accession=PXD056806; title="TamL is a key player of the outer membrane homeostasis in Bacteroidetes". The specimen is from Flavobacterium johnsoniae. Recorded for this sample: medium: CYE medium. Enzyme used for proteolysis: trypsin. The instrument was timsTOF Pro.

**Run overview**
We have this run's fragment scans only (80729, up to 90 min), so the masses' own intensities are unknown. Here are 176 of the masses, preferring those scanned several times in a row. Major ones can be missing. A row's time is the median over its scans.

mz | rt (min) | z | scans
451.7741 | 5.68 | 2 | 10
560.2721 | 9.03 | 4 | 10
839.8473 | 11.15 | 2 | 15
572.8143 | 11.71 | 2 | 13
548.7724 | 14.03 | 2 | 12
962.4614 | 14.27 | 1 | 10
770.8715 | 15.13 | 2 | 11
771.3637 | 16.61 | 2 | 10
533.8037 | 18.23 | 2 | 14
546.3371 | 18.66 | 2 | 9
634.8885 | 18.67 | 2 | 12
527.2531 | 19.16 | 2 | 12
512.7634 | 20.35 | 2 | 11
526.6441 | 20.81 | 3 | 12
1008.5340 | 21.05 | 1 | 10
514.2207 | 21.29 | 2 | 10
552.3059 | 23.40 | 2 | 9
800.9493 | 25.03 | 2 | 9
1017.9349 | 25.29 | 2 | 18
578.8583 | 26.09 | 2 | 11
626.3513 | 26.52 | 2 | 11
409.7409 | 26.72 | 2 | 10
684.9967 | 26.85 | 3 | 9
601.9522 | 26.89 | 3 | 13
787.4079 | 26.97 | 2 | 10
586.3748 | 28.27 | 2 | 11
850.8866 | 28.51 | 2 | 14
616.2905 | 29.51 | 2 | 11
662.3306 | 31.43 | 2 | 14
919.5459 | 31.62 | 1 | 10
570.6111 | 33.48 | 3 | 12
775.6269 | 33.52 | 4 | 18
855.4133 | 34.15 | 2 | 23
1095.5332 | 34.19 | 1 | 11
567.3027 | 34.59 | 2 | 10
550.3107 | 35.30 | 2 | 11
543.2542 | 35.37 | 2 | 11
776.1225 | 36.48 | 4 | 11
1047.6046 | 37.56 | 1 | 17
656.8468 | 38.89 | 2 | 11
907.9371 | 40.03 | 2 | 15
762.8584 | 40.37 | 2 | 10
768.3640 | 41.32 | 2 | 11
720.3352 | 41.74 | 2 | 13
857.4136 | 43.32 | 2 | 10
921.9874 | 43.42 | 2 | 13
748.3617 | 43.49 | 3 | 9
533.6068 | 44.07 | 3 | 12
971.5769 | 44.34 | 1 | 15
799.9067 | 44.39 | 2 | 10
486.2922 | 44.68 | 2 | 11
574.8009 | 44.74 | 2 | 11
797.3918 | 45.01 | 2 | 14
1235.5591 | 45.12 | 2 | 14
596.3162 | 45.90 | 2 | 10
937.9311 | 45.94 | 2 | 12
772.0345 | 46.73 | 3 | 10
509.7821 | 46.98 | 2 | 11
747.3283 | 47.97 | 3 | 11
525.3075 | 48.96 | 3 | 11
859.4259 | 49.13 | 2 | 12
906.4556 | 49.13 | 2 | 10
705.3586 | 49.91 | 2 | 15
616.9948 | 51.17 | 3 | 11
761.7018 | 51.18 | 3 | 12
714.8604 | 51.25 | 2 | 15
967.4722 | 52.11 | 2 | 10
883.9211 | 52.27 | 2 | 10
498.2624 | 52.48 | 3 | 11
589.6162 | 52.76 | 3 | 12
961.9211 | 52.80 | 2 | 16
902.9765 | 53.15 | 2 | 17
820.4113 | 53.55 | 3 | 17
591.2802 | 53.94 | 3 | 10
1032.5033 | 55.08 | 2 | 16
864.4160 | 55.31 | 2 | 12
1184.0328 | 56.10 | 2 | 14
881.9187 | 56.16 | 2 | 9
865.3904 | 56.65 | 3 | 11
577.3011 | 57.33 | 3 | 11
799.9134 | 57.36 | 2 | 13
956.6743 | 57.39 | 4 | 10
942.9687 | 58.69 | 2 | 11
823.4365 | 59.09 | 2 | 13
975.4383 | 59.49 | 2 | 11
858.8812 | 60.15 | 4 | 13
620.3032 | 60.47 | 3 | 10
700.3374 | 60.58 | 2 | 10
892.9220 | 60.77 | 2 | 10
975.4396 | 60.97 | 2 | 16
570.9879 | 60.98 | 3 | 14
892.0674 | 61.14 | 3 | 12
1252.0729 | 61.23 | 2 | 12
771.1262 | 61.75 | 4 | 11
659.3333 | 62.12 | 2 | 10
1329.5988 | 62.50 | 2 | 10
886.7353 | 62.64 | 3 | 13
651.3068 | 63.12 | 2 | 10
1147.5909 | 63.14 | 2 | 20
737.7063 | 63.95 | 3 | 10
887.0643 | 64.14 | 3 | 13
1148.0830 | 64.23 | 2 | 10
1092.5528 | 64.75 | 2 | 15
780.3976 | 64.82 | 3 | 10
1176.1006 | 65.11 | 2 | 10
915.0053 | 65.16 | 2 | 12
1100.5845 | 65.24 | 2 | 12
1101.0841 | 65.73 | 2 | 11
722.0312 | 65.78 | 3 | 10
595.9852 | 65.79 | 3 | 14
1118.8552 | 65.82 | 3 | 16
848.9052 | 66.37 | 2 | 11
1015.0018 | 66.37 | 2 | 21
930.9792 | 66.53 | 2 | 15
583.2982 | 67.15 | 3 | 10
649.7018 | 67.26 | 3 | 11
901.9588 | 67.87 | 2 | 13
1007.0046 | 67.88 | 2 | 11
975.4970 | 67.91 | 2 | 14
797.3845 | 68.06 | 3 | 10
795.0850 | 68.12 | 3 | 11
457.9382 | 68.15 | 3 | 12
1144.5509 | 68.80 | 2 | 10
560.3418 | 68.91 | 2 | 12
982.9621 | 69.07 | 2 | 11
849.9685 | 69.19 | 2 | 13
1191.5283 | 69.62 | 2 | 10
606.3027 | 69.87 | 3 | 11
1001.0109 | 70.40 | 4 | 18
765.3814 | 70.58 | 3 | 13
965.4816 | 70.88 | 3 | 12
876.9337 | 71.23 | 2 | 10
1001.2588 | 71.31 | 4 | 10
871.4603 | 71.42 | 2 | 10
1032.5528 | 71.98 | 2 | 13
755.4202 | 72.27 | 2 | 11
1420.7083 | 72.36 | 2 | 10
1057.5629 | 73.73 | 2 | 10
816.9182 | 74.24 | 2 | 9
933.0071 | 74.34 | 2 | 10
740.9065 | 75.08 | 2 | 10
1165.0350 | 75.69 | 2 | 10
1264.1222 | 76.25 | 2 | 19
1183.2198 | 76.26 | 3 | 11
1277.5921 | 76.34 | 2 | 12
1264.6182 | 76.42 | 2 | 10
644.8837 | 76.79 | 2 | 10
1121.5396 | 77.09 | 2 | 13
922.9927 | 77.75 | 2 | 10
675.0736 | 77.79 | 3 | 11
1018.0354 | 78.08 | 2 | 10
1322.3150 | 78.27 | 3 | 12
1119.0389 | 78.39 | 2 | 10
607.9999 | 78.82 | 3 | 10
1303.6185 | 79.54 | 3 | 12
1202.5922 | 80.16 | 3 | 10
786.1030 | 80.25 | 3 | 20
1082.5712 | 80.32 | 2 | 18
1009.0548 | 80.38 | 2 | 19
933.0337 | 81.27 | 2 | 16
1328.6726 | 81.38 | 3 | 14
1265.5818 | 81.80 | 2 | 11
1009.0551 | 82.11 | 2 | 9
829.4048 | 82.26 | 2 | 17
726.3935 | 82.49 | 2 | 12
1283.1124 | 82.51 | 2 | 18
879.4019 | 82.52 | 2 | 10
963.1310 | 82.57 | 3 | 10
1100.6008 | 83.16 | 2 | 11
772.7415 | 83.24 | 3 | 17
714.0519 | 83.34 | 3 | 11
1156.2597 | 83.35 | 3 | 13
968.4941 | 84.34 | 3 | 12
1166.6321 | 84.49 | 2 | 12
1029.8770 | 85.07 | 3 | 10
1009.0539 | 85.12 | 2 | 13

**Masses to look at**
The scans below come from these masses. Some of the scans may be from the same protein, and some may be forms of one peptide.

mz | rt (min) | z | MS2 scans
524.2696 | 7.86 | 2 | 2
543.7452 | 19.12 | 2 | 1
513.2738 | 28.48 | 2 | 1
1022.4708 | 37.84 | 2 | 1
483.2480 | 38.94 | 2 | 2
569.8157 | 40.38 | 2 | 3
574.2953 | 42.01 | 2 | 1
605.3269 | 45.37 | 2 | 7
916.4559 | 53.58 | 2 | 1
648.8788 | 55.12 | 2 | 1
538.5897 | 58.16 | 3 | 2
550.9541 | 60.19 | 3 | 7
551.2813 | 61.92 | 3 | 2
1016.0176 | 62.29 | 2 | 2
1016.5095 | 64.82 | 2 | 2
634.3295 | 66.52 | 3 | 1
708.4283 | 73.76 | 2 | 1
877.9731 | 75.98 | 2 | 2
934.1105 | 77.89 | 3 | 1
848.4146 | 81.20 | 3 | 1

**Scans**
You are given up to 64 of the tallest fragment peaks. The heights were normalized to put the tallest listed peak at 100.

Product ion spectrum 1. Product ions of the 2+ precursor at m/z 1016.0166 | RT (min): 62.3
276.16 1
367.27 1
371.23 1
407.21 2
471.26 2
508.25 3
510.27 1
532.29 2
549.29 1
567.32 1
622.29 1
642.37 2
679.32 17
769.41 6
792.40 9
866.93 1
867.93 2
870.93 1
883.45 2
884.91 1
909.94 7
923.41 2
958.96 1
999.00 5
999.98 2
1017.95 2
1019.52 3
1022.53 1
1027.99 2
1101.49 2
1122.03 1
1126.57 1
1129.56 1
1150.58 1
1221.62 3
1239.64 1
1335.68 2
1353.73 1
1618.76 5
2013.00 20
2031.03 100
Possible identities:
1. LVSLGNGQNENIIGNTMTR (99%)
Fragment annotation:
  679.32 y6
  792.40 y7
  909.94 y17++
  769.41 b8
  1618.76 y15
  1221.62 b12-H2O
  508.25 y4
  1019.52 y9
  883.45 b9
  407.21 y3
  1335.68 b13-NH3
  622.29 y5
  567.32 b6-NH3
  276.16 y2
  1126.57 b11
  1239.64 b12
  510.27 y9++

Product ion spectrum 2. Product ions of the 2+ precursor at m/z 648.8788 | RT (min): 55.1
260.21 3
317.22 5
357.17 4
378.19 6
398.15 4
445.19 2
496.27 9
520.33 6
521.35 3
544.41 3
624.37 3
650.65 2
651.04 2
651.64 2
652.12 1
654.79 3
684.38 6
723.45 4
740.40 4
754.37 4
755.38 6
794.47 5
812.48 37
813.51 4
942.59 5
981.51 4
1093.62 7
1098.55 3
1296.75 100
Possible identities:
1. DFYKISLIIGK (90%)
Fragment annotation:
  1296.75 parent
  1093.62 b9
  317.22 y3
  754.37 b6

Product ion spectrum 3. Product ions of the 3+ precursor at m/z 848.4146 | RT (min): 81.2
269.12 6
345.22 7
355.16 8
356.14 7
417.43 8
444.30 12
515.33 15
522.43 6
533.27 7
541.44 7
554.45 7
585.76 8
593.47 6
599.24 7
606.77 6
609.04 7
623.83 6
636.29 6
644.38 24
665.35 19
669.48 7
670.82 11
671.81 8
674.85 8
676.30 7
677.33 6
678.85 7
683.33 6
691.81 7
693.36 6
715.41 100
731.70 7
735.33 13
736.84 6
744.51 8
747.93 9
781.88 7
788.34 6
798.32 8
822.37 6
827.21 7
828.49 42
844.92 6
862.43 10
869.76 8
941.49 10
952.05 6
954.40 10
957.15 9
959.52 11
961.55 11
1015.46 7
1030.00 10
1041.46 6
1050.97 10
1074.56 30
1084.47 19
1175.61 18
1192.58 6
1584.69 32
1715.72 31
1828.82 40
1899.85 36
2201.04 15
Possible identities:
1. GEWLGC[Carbamidomethyl]HMIGAGVTDMIAEAVVAR (90%)
Fragment annotation:
  715.41 y7
  828.49 y8
  1828.82 b17
  1899.85 b18
  1584.69 b15
  1715.72 b16
  1074.56 y10
  644.38 y6
  1084.47 b9
  1175.61 y11
  515.33 y5
  735.33 b14++
  444.30 y4
  959.52 y9
  345.22 y3
  1041.46 b20-H2O++
  693.36 y14-NH3++
  606.77 b11++

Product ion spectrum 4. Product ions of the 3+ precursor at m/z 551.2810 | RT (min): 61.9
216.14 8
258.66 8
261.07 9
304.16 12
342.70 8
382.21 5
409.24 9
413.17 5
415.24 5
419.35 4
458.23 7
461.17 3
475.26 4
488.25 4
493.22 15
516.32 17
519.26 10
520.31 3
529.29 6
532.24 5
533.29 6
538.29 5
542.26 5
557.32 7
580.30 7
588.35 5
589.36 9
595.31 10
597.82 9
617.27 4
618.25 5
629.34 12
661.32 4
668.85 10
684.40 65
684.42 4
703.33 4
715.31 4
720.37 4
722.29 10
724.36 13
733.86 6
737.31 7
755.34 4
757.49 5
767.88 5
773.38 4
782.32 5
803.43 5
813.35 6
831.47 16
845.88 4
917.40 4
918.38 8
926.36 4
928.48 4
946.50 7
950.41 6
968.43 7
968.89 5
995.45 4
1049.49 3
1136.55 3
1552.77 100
Possible identities:
1. VSEFDKDFPAVIQ[Deamidated]R (99%)
Fragment annotation:
  1552.77 y13
  684.40 y6
  516.32 y4
  831.47 y7
  724.36 y12-H2O++
  304.16 y2
  668.85 y11++
  595.31 y10++
  342.70 y6++
  258.66 y4++
  946.50 y8
  968.43 b8
  529.29 y9-NH3++
  950.41 b8-H2O
  767.88 y13-H2O++
  488.25 int(KDFP)
  928.48 y8-H2O

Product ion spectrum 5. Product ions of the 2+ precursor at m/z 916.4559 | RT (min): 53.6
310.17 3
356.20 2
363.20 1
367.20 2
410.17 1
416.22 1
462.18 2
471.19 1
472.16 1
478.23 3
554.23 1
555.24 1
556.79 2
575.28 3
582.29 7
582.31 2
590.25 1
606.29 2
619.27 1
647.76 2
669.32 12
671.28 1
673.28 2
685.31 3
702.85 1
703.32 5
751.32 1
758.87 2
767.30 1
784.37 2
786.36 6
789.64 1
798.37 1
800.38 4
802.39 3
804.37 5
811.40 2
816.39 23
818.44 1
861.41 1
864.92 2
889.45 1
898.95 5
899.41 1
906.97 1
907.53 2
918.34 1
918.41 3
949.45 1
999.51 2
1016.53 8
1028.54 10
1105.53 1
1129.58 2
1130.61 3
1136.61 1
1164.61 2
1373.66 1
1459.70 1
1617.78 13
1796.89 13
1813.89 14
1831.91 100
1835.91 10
Possible identities:
1. ITTGSDQTLVFSSQGYK (99%)
Fragment annotation:
  1831.91 parent
  816.39 y7
  1617.78 y15
  669.32 y6
  1028.54 y9
  1016.53 b10
  582.29 y5
  786.36 b8-H2O
  804.37 b8
  703.32 b7
  800.38 y15-H2O++
  310.17 y2
  685.31 b7-H2O
  478.23 y4-NH3
  575.28 b6
  1129.58 y10
  758.87 y14++
  999.51 b10-NH3
  367.20 y3
  556.79 y10-NH3++
  1459.70 y13
  798.37 y7-H2O

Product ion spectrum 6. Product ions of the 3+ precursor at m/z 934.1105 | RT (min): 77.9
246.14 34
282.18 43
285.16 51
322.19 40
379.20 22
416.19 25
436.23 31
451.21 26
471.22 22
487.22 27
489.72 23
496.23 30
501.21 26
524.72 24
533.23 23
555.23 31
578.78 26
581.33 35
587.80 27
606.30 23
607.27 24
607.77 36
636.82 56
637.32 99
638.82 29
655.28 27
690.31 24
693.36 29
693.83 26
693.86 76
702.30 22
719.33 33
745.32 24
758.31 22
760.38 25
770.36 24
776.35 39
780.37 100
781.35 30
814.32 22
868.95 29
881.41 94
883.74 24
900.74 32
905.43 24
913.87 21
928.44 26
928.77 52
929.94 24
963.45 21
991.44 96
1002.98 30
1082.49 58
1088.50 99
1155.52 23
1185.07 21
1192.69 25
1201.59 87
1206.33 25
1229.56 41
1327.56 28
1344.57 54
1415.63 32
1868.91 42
Possible identities:
1. QGVADTFGTNPLALADFSNTTNENFR (99%)
Fragment annotation:
  780.37 y6
  1088.50 b11
  991.44 b10
  881.41 y7
  1201.59 b12
  1082.49 y9
  1344.57 y11
  928.77 parent-NH3+++ iso1
  285.16 b3
  1229.56 y10
  322.19 y2
  776.35 b8
  581.33 int(PLALAD)
  719.33 b7
  1415.63 y12
  436.23 y3
  555.23 b6-NH3
  1327.56 y11-NH3
  928.44 parent-NH3+++
  905.43 y16++
  533.23 y9-NH3++
  489.72 y8-NH3++
  702.30 b7-NH3
  471.22 b5

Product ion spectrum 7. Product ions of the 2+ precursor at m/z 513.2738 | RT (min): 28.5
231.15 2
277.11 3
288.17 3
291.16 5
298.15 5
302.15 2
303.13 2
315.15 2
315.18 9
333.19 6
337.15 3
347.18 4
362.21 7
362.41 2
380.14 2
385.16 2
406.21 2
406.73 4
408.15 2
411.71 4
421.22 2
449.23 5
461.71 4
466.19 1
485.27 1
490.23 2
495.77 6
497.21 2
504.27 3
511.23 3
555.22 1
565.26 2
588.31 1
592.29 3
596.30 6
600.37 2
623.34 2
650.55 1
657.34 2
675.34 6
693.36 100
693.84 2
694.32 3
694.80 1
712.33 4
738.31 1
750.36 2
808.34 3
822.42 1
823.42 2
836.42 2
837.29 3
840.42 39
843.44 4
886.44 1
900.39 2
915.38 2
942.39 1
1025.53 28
Possible identities:
1. GKFPFSASGK (99%)
Fragment annotation:
  693.36 y7
  840.42 y8
  315.18 b3-H2O
  362.21 y4
  333.19 b3
  596.30 y6
  675.34 y7-H2O
  449.23 y5
  291.16 y3
  411.71 b8++
  347.18 y7++
  504.27 parent-H2O++
  490.23 int(PFSAS)
  822.42 b8

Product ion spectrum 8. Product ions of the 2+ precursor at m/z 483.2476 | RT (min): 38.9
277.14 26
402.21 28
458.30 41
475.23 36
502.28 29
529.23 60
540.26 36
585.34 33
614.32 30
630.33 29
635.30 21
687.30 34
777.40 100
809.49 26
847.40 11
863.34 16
Possible identities:
1. TSFQVMPR (90%)
Fragment annotation:
  777.40 y6
  502.28 y4
  630.33 y5
  847.40 y7-NH3

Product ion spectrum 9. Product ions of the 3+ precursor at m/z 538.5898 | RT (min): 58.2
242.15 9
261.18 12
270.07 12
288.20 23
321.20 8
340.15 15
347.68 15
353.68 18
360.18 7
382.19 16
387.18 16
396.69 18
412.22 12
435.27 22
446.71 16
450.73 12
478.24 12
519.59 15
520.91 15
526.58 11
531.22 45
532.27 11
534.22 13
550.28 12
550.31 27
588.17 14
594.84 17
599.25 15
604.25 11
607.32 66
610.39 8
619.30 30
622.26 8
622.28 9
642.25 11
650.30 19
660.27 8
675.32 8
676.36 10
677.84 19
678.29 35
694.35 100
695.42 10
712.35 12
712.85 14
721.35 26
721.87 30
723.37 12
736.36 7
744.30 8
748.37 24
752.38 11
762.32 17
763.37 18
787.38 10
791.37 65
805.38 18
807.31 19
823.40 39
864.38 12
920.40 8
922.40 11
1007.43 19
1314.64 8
Possible identities:
1. GDSDRFLESGDFIR (99%)
Fragment annotation:
  694.35 y6
  607.32 y5
  791.37 b7
  531.22 b5
  823.40 y7
  678.29 b6
  550.31 y4
  721.35 y12++
  288.20 y2
  435.27 y3
  677.84 y11++
  1007.43 b9
  763.37 a7
  805.38 y7-H2O
  387.18 b7-H2O++
  347.68 y6++
  519.59 y13+++
  712.85 y12-NH3++
  712.35 y12-H2O++
  920.40 b8
  660.27 b6-H2O

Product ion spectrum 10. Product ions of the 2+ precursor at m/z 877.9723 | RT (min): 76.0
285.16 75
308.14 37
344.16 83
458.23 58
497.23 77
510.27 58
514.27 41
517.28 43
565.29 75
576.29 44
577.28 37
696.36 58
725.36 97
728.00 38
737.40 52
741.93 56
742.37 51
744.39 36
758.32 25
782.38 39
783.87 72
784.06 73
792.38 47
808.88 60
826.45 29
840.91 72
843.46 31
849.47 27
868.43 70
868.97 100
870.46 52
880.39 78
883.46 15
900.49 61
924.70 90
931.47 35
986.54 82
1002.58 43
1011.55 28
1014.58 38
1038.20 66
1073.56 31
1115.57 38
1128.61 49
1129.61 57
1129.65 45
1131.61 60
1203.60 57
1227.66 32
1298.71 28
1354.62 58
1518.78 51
Possible identities:
1. QTNLGLDLGVLNNDLR (98%)
Fragment annotation:
  868.97 parent-H2O++
  725.36 b7-NH3
  344.16 b3
  497.23 b5-NH3
  285.16 int(NLG)
  900.49 y8
  1129.61 y10 iso1
  742.37 b7
  1128.61 y10
  517.28 y4
  514.27 b5
  744.39 y6
  843.46 y7
  826.45 y7-NH3
  1011.55 b10
  1298.71 y12
  883.46 y8-NH3

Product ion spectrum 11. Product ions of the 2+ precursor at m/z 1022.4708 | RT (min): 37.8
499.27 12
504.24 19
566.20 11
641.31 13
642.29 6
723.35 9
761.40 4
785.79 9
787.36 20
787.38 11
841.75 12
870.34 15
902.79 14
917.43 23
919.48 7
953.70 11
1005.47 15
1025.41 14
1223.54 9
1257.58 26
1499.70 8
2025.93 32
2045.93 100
Possible identities:
1. GSWTLNQPQDPSQTDQNK (60%)
Fragment annotation:
  1257.58 y11
  917.43 y8
  787.36 b7
  504.24 y4
  641.31 b6-H2O
  642.29 b6-NH3

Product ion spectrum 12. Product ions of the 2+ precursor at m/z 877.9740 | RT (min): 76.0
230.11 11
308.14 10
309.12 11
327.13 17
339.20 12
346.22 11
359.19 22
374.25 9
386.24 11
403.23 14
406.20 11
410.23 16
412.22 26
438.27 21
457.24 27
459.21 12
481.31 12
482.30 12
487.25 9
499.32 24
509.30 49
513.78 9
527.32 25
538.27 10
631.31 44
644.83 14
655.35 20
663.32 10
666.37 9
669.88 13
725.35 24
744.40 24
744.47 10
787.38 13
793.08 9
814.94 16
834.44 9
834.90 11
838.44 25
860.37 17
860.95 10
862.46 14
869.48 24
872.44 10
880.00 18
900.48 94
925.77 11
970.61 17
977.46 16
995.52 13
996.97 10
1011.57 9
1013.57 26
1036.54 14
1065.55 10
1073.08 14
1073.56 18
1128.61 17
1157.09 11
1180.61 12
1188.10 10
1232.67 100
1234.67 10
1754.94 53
Same precursor as scan 10 and at about the same time. The peaks in common include scan 10's b10, y6, y8 and y10.
Possible identities:
1. QTNLGLDLGVLNNDLR (90%)
Fragment annotation:
  900.48 y8
  1754.94 parent
  631.31 y5
  457.24 b4
  1013.57 y9
  838.44 b8-NH3
  725.35 b7-NH3
  744.40 y6
  1128.61 y10
  327.13 b3-NH3
  403.23 y3
  1011.57 b10

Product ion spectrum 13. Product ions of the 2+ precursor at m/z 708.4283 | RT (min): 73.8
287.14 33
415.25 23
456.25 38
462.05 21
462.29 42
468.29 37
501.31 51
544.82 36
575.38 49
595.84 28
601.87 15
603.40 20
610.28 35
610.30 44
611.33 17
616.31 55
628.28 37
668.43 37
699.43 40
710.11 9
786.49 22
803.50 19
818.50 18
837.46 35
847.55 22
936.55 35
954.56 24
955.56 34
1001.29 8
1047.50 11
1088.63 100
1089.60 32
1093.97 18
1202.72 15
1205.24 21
Possible identities:
1. LTLSAQNILTITK (90%)
Fragment annotation:
  1088.63 y10
  501.31 y9++
  575.38 y5
  462.29 y4
  468.29 b5-H2O
  544.82 y10++
  936.55 b9-H2O
  287.14 int(SAQ)
  954.56 b9

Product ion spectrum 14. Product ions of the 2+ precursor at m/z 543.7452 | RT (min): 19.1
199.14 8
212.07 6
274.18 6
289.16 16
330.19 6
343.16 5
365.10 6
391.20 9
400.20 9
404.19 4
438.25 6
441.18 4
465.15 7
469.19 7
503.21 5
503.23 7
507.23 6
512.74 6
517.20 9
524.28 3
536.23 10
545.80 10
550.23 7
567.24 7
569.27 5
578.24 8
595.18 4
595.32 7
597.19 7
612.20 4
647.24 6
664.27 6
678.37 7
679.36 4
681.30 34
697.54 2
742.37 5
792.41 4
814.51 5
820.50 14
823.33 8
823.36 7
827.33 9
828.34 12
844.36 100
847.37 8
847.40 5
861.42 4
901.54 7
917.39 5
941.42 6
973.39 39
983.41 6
Possible identities:
1. LEYNYDNR (99%)
Fragment annotation:
  844.36 y6
  973.39 y7
  681.30 y5
  289.16 y2
  827.33 y6-NH3
  567.24 y4
  550.23 y4-NH3
  664.27 y5-NH3
  503.21 b4-NH3
  404.19 y3
  441.18 int(YNY)

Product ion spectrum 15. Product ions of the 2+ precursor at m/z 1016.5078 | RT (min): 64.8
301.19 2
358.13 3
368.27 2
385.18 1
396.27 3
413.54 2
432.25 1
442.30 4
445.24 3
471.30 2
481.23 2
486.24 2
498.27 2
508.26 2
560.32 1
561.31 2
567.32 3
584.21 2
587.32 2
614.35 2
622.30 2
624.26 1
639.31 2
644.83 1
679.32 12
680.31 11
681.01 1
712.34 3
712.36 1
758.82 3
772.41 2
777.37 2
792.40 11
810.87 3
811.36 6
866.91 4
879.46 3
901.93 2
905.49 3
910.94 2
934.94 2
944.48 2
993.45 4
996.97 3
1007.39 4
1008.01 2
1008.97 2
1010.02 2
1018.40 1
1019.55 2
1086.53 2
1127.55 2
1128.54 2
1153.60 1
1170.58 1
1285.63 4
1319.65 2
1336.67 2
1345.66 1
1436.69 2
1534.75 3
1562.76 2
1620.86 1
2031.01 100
Relative to scan 1, the neutral mass is about 0.98 Da heavier. Shared peaks include scan 1's y4, y5, y6 and y7. Shifted by that mass: that scan's b11 to 1127.55.
Possible identities:
1. LVSLGN[Deamidated]GQNENIIGNTMTR (50%)
2. LVSLGNGQNEN[Deamidated]IIGNTMTR (15%)
3. LVSLGNGQN[Deamidated]ENIIGNTMTR (10%)
4. LVSLGNGQ[Deamidated]NENIIGNTMTR (5%)
Same sequence; the site is what is uncertain.
Fragment annotation for the first candidate:
  679.32 y6
  792.40 y7
  866.91 y16++
  567.32 b6-H2O
  905.49 y8
  1008.01 parent-NH3++
  901.93 y17-NH3++
  622.30 y5
  1127.55 b11
  1336.67 b13-NH3
  508.26 y4

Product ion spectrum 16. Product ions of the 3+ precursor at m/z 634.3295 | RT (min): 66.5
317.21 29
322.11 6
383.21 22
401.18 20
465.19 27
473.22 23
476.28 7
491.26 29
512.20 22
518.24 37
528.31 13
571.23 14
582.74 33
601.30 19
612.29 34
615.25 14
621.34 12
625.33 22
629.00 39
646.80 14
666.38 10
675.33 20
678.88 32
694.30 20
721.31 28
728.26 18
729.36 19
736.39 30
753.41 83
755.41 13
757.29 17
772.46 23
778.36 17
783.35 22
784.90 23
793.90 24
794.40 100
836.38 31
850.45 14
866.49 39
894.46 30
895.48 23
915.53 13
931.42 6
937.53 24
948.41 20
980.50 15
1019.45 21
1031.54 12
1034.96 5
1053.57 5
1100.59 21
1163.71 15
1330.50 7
Possible identities:
1. NSIDDAGKYAISSVYGLK (99%)
Fragment annotation:
  753.41 y7
  866.49 y8
  518.24 b10++
  678.88 y13++
  736.39 y14++
  317.21 y3
  937.53 y9
  793.90 y15++
  784.90 y15-H2O++
  783.35 b8-H2O
  1100.59 y10
  401.18 b8++
  850.45 y16++
  666.38 y6

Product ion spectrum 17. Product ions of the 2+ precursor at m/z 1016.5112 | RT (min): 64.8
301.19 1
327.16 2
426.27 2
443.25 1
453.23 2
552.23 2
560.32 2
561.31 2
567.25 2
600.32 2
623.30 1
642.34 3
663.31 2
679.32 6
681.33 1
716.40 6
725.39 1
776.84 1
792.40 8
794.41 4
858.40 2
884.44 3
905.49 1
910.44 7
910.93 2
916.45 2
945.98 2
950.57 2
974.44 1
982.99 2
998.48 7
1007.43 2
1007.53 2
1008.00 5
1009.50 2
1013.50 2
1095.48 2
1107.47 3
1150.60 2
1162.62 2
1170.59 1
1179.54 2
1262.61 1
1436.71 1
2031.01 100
Against scan 1, this peptide measures about 0.99 Da heavier. Shared peaks include scan 1's y6 and y7. Shifted by that mass, divided by the ion's charge: scan 1's b9 to 884.44, y17++ to 910.44.
Possible identities:
1. LVSLGN[Deamidated]GQNENIIGNTMTR (75%)
Fragment annotation:
  792.40 y7
  910.44 y17++
  679.32 y6
  1008.00 parent-NH3++
  884.44 b9
  642.34 b7
  858.40 y16-NH3++
  1013.50 b10
  623.30 y11-NH3++
  905.49 y8
  1262.61 y11

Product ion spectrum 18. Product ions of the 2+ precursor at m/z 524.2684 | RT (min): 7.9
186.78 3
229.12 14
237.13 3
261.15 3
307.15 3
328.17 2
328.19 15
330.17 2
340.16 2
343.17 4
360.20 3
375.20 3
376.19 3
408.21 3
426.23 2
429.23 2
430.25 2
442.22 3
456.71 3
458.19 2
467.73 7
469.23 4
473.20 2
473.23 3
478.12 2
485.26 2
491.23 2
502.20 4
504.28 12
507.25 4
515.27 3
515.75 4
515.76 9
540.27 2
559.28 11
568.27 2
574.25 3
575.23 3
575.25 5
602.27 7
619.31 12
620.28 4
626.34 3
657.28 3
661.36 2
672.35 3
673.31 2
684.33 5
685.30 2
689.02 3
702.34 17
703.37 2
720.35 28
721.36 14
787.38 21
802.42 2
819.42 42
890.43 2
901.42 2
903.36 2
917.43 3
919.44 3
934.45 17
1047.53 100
Possible identities:
1. LDVTDKDNK (99%)
Fragment annotation:
  1047.53 parent
  819.42 y7
  720.35 y6
  787.38 b7
  934.45 y8
  702.34 y6-H2O
  328.19 b3
  229.12 b2
  504.28 y4
  619.31 y5
  602.27 y5-NH3
  467.73 y8++
  515.75 parent-NH3++
  261.15 y2
  376.19 y3
  917.43 y8-NH3
  515.27 parent-H2O++
  672.35 b6
  328.17 b6-NH3++
  901.42 b8
  429.23 b4

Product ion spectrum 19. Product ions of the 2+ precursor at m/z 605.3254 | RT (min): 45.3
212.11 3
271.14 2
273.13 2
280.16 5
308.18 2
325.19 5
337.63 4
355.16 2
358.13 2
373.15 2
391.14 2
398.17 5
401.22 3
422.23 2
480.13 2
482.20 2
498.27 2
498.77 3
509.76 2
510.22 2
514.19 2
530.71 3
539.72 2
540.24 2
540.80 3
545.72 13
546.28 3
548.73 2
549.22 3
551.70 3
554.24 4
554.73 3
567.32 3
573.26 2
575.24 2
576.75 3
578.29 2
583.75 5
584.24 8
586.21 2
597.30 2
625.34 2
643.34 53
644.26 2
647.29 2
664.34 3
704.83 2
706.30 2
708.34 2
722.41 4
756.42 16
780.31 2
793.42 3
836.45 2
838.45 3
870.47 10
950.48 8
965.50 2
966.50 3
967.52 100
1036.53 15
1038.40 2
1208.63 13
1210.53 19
Possible identities:
1. ELPNLPQDGVK (99%)
Fragment annotation:
  967.52 y9
  643.34 y6
  756.42 y7
  870.47 y8
  325.19 int(LPN)
  398.17 int(PQDG)
  567.32 b5
  540.80 y10++
  625.34 y6-H2O

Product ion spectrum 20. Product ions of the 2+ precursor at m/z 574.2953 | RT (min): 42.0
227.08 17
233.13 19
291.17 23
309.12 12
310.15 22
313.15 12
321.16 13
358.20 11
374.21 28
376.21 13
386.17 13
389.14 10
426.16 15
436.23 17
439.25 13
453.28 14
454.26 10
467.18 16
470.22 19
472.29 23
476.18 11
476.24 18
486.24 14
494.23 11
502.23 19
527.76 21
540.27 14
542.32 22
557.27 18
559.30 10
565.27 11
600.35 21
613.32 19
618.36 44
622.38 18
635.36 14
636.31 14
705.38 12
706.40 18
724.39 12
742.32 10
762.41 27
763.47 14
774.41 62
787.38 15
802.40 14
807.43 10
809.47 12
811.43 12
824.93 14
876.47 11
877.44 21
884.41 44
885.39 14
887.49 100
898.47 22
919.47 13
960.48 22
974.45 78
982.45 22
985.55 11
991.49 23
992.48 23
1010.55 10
Possible identities:
1. GVDNGSFPNLK (90%)
Fragment annotation:
  974.45 y9-NH3
  618.36 y5
  762.41 y7
  991.49 y9
  426.16 b5-NH3
  453.28 y4-H2O
  386.17 b4
  705.38 y6
  876.47 y8
  454.26 y4-NH3

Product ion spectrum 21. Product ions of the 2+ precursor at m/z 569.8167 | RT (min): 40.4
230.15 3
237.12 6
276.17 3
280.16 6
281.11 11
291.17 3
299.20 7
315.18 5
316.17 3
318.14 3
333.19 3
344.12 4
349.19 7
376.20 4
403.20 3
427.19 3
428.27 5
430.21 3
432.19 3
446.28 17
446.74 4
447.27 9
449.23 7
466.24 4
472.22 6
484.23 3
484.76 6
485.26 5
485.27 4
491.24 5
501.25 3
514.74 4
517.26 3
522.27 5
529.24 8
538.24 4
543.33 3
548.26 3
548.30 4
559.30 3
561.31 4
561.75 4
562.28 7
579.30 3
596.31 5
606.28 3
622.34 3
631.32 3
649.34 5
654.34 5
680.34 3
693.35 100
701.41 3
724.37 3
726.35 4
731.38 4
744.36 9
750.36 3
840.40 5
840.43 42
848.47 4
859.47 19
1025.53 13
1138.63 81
Compared with scan 7, this peptide measures about 113.09 Da heavier. Shared peaks include scan 7's y3, y5, y6, y7 and y8. Moved by the same mass: scan 7's b3 to 446.28 (b4 here).
Possible identities:
1. IGKFPFSASGK (99%)
Fragment annotation:
  693.35 y7
  1138.63 parent
  840.43 y8
  446.28 b4
  1025.53 y10
  299.20 b3
  449.23 y5
  484.76 y9++
  596.31 y6
  428.27 b4-H2O
  848.47 b8
  561.31 parent-NH3++
  276.17 int(KF)
  403.20 int(PFSA)
  333.19 int(GKF)
  543.33 b5
  291.17 y3

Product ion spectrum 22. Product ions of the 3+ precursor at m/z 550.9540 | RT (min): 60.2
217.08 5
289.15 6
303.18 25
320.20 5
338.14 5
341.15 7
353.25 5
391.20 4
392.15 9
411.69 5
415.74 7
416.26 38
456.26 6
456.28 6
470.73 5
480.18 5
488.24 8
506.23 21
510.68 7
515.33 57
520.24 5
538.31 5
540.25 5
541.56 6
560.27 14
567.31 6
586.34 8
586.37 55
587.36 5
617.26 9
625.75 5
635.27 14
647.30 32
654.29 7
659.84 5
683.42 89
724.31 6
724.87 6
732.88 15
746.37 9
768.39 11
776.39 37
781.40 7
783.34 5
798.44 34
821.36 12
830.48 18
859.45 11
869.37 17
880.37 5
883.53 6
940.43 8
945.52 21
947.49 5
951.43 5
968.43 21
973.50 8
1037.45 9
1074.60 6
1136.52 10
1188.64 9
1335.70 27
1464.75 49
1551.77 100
Against scan 4, the neutral mass is about 0.98 Da lighter. The peaks in common include scan 4's b8. Shifted by that mass: scan 4's y2 to 303.18, y4 to 515.33, y6 to 683.42, y7 to 830.48, y8 to 945.52.
Possible identities:
1. VSEFDKDFPAVIQR (99%)
Fragment annotation:
  1551.77 y13
  683.42 y6
  515.33 y4
  586.37 y5
  1464.75 y12
  416.26 y3
  776.39 y13++
  1335.70 y11
  303.18 y2
  945.52 y8
  968.43 b8
  830.48 y7
  732.88 y12++
  821.36 b7
  1136.52 b10
  392.15 int(EFD)
  1188.64 y10
  488.24 int(KDFP)
  940.43 a8
  415.74 y7++
  520.24 int(EFDK)
  659.84 y11-NH3++
  391.20 int(FDK)

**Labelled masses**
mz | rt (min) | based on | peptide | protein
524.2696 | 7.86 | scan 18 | LDVTDKDNK | Dihydrolipoyl dehydrogenase (A0A1M5IQ39)
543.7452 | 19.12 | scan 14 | LEYNYDNR | SusC-like TonB-dependent receptor (A5FIC3)
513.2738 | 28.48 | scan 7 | GKFPFSASGK | Dihydrolipoyl dehydrogenase (A0A1M5IQ39)
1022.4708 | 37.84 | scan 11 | GSWTLNQPQDPSQTDQNK (uncertain) | SusC-like TonB-dependent receptor (A5FIC3), if the peptide is right
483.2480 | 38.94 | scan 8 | TSFQVMPR | SusC-like TonB-dependent receptor (A5FIC3)
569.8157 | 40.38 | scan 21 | IGKFPFSASGK | Dihydrolipoyl dehydrogenase (A0A1M5IQ39)
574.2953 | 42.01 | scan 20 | GVDNGSFPNLK | SusC-like TonB-dependent receptor (A5FIC3)
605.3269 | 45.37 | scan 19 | ELPNLPQDGVK | Dihydrolipoyl dehydrogenase (A0A1M5IQ39)
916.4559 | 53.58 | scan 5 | ITTGSDQTLVFSSQGYK | SusC-like TonB-dependent receptor (A5FIC3)
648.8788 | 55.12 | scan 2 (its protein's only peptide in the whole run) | DFYKISLIIGK | AraC family transcriptional regulator (A0A1J7CK77) (rests on one peptide)
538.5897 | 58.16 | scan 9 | GDSDRFLESGDFIR | SusC-like TonB-dependent receptor (A5FIC3)
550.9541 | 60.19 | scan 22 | VSEFDKDFPAVIQR | Dihydrolipoyl dehydrogenase (A0A1M5IQ39)
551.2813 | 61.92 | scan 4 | VSEFDKDFPAVIQ[Deamidated]R | Dihydrolipoyl dehydrogenase (A0A1M5IQ39)
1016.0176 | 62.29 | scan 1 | LVSLGNGQNENIIGNTMTR | SusC-like TonB-dependent receptor (A5FIC3)
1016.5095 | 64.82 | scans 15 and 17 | LVSLGN[Deamidated]GQNENIIGNTMTR (uncertain) | SusC-like TonB-dependent receptor (A5FIC3), if the peptide is right
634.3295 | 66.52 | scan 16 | NSIDDAGKYAISSVYGLK | Beta-lactamase-related domain-containing protein (A0A1M5H9N9)
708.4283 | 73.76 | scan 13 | LTLSAQNILTITK | SusC-like TonB-dependent receptor (A5FIC3)
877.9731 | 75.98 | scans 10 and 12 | QTNLGLDLGVLNNDLR | SusC-like TonB-dependent receptor (A5FIC3)
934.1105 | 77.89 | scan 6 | QGVADTFGTNPLALADFSNTTNENFR | SusC-like TonB-dependent receptor (A5FIC3)
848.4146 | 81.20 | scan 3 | GEWLGC[Carbamidomethyl]HMIGAGVTDMIAEAVVAR | Dihydrolipoyl dehydrogenase (A0A1M5IQ39)

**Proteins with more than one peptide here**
- Scans 1, 5, 6, 8, 9, 10, 12, 13, 14, 15 and 20: 9 peptides of SusC-like TonB-dependent receptor (Fjoh_2020, A5FIC3). These scans cover residues 70-86, 247-254, 396-421, 558-565, 670-685, 755-773, 915-928, 953-965 and 985-995 of its 1005 residues. Scans 11 and 17 may belong here too.
- Scans 3, 4, 7, 18, 19, 21 and 22: 6 peptides of Dihydrolipoyl dehydrogenase (SAMN05444388_102205, A0A1M5IQ39). These scans cover residues 71-84, 120-128, 147-157, 372-382 and 402-425 of its 462 residues.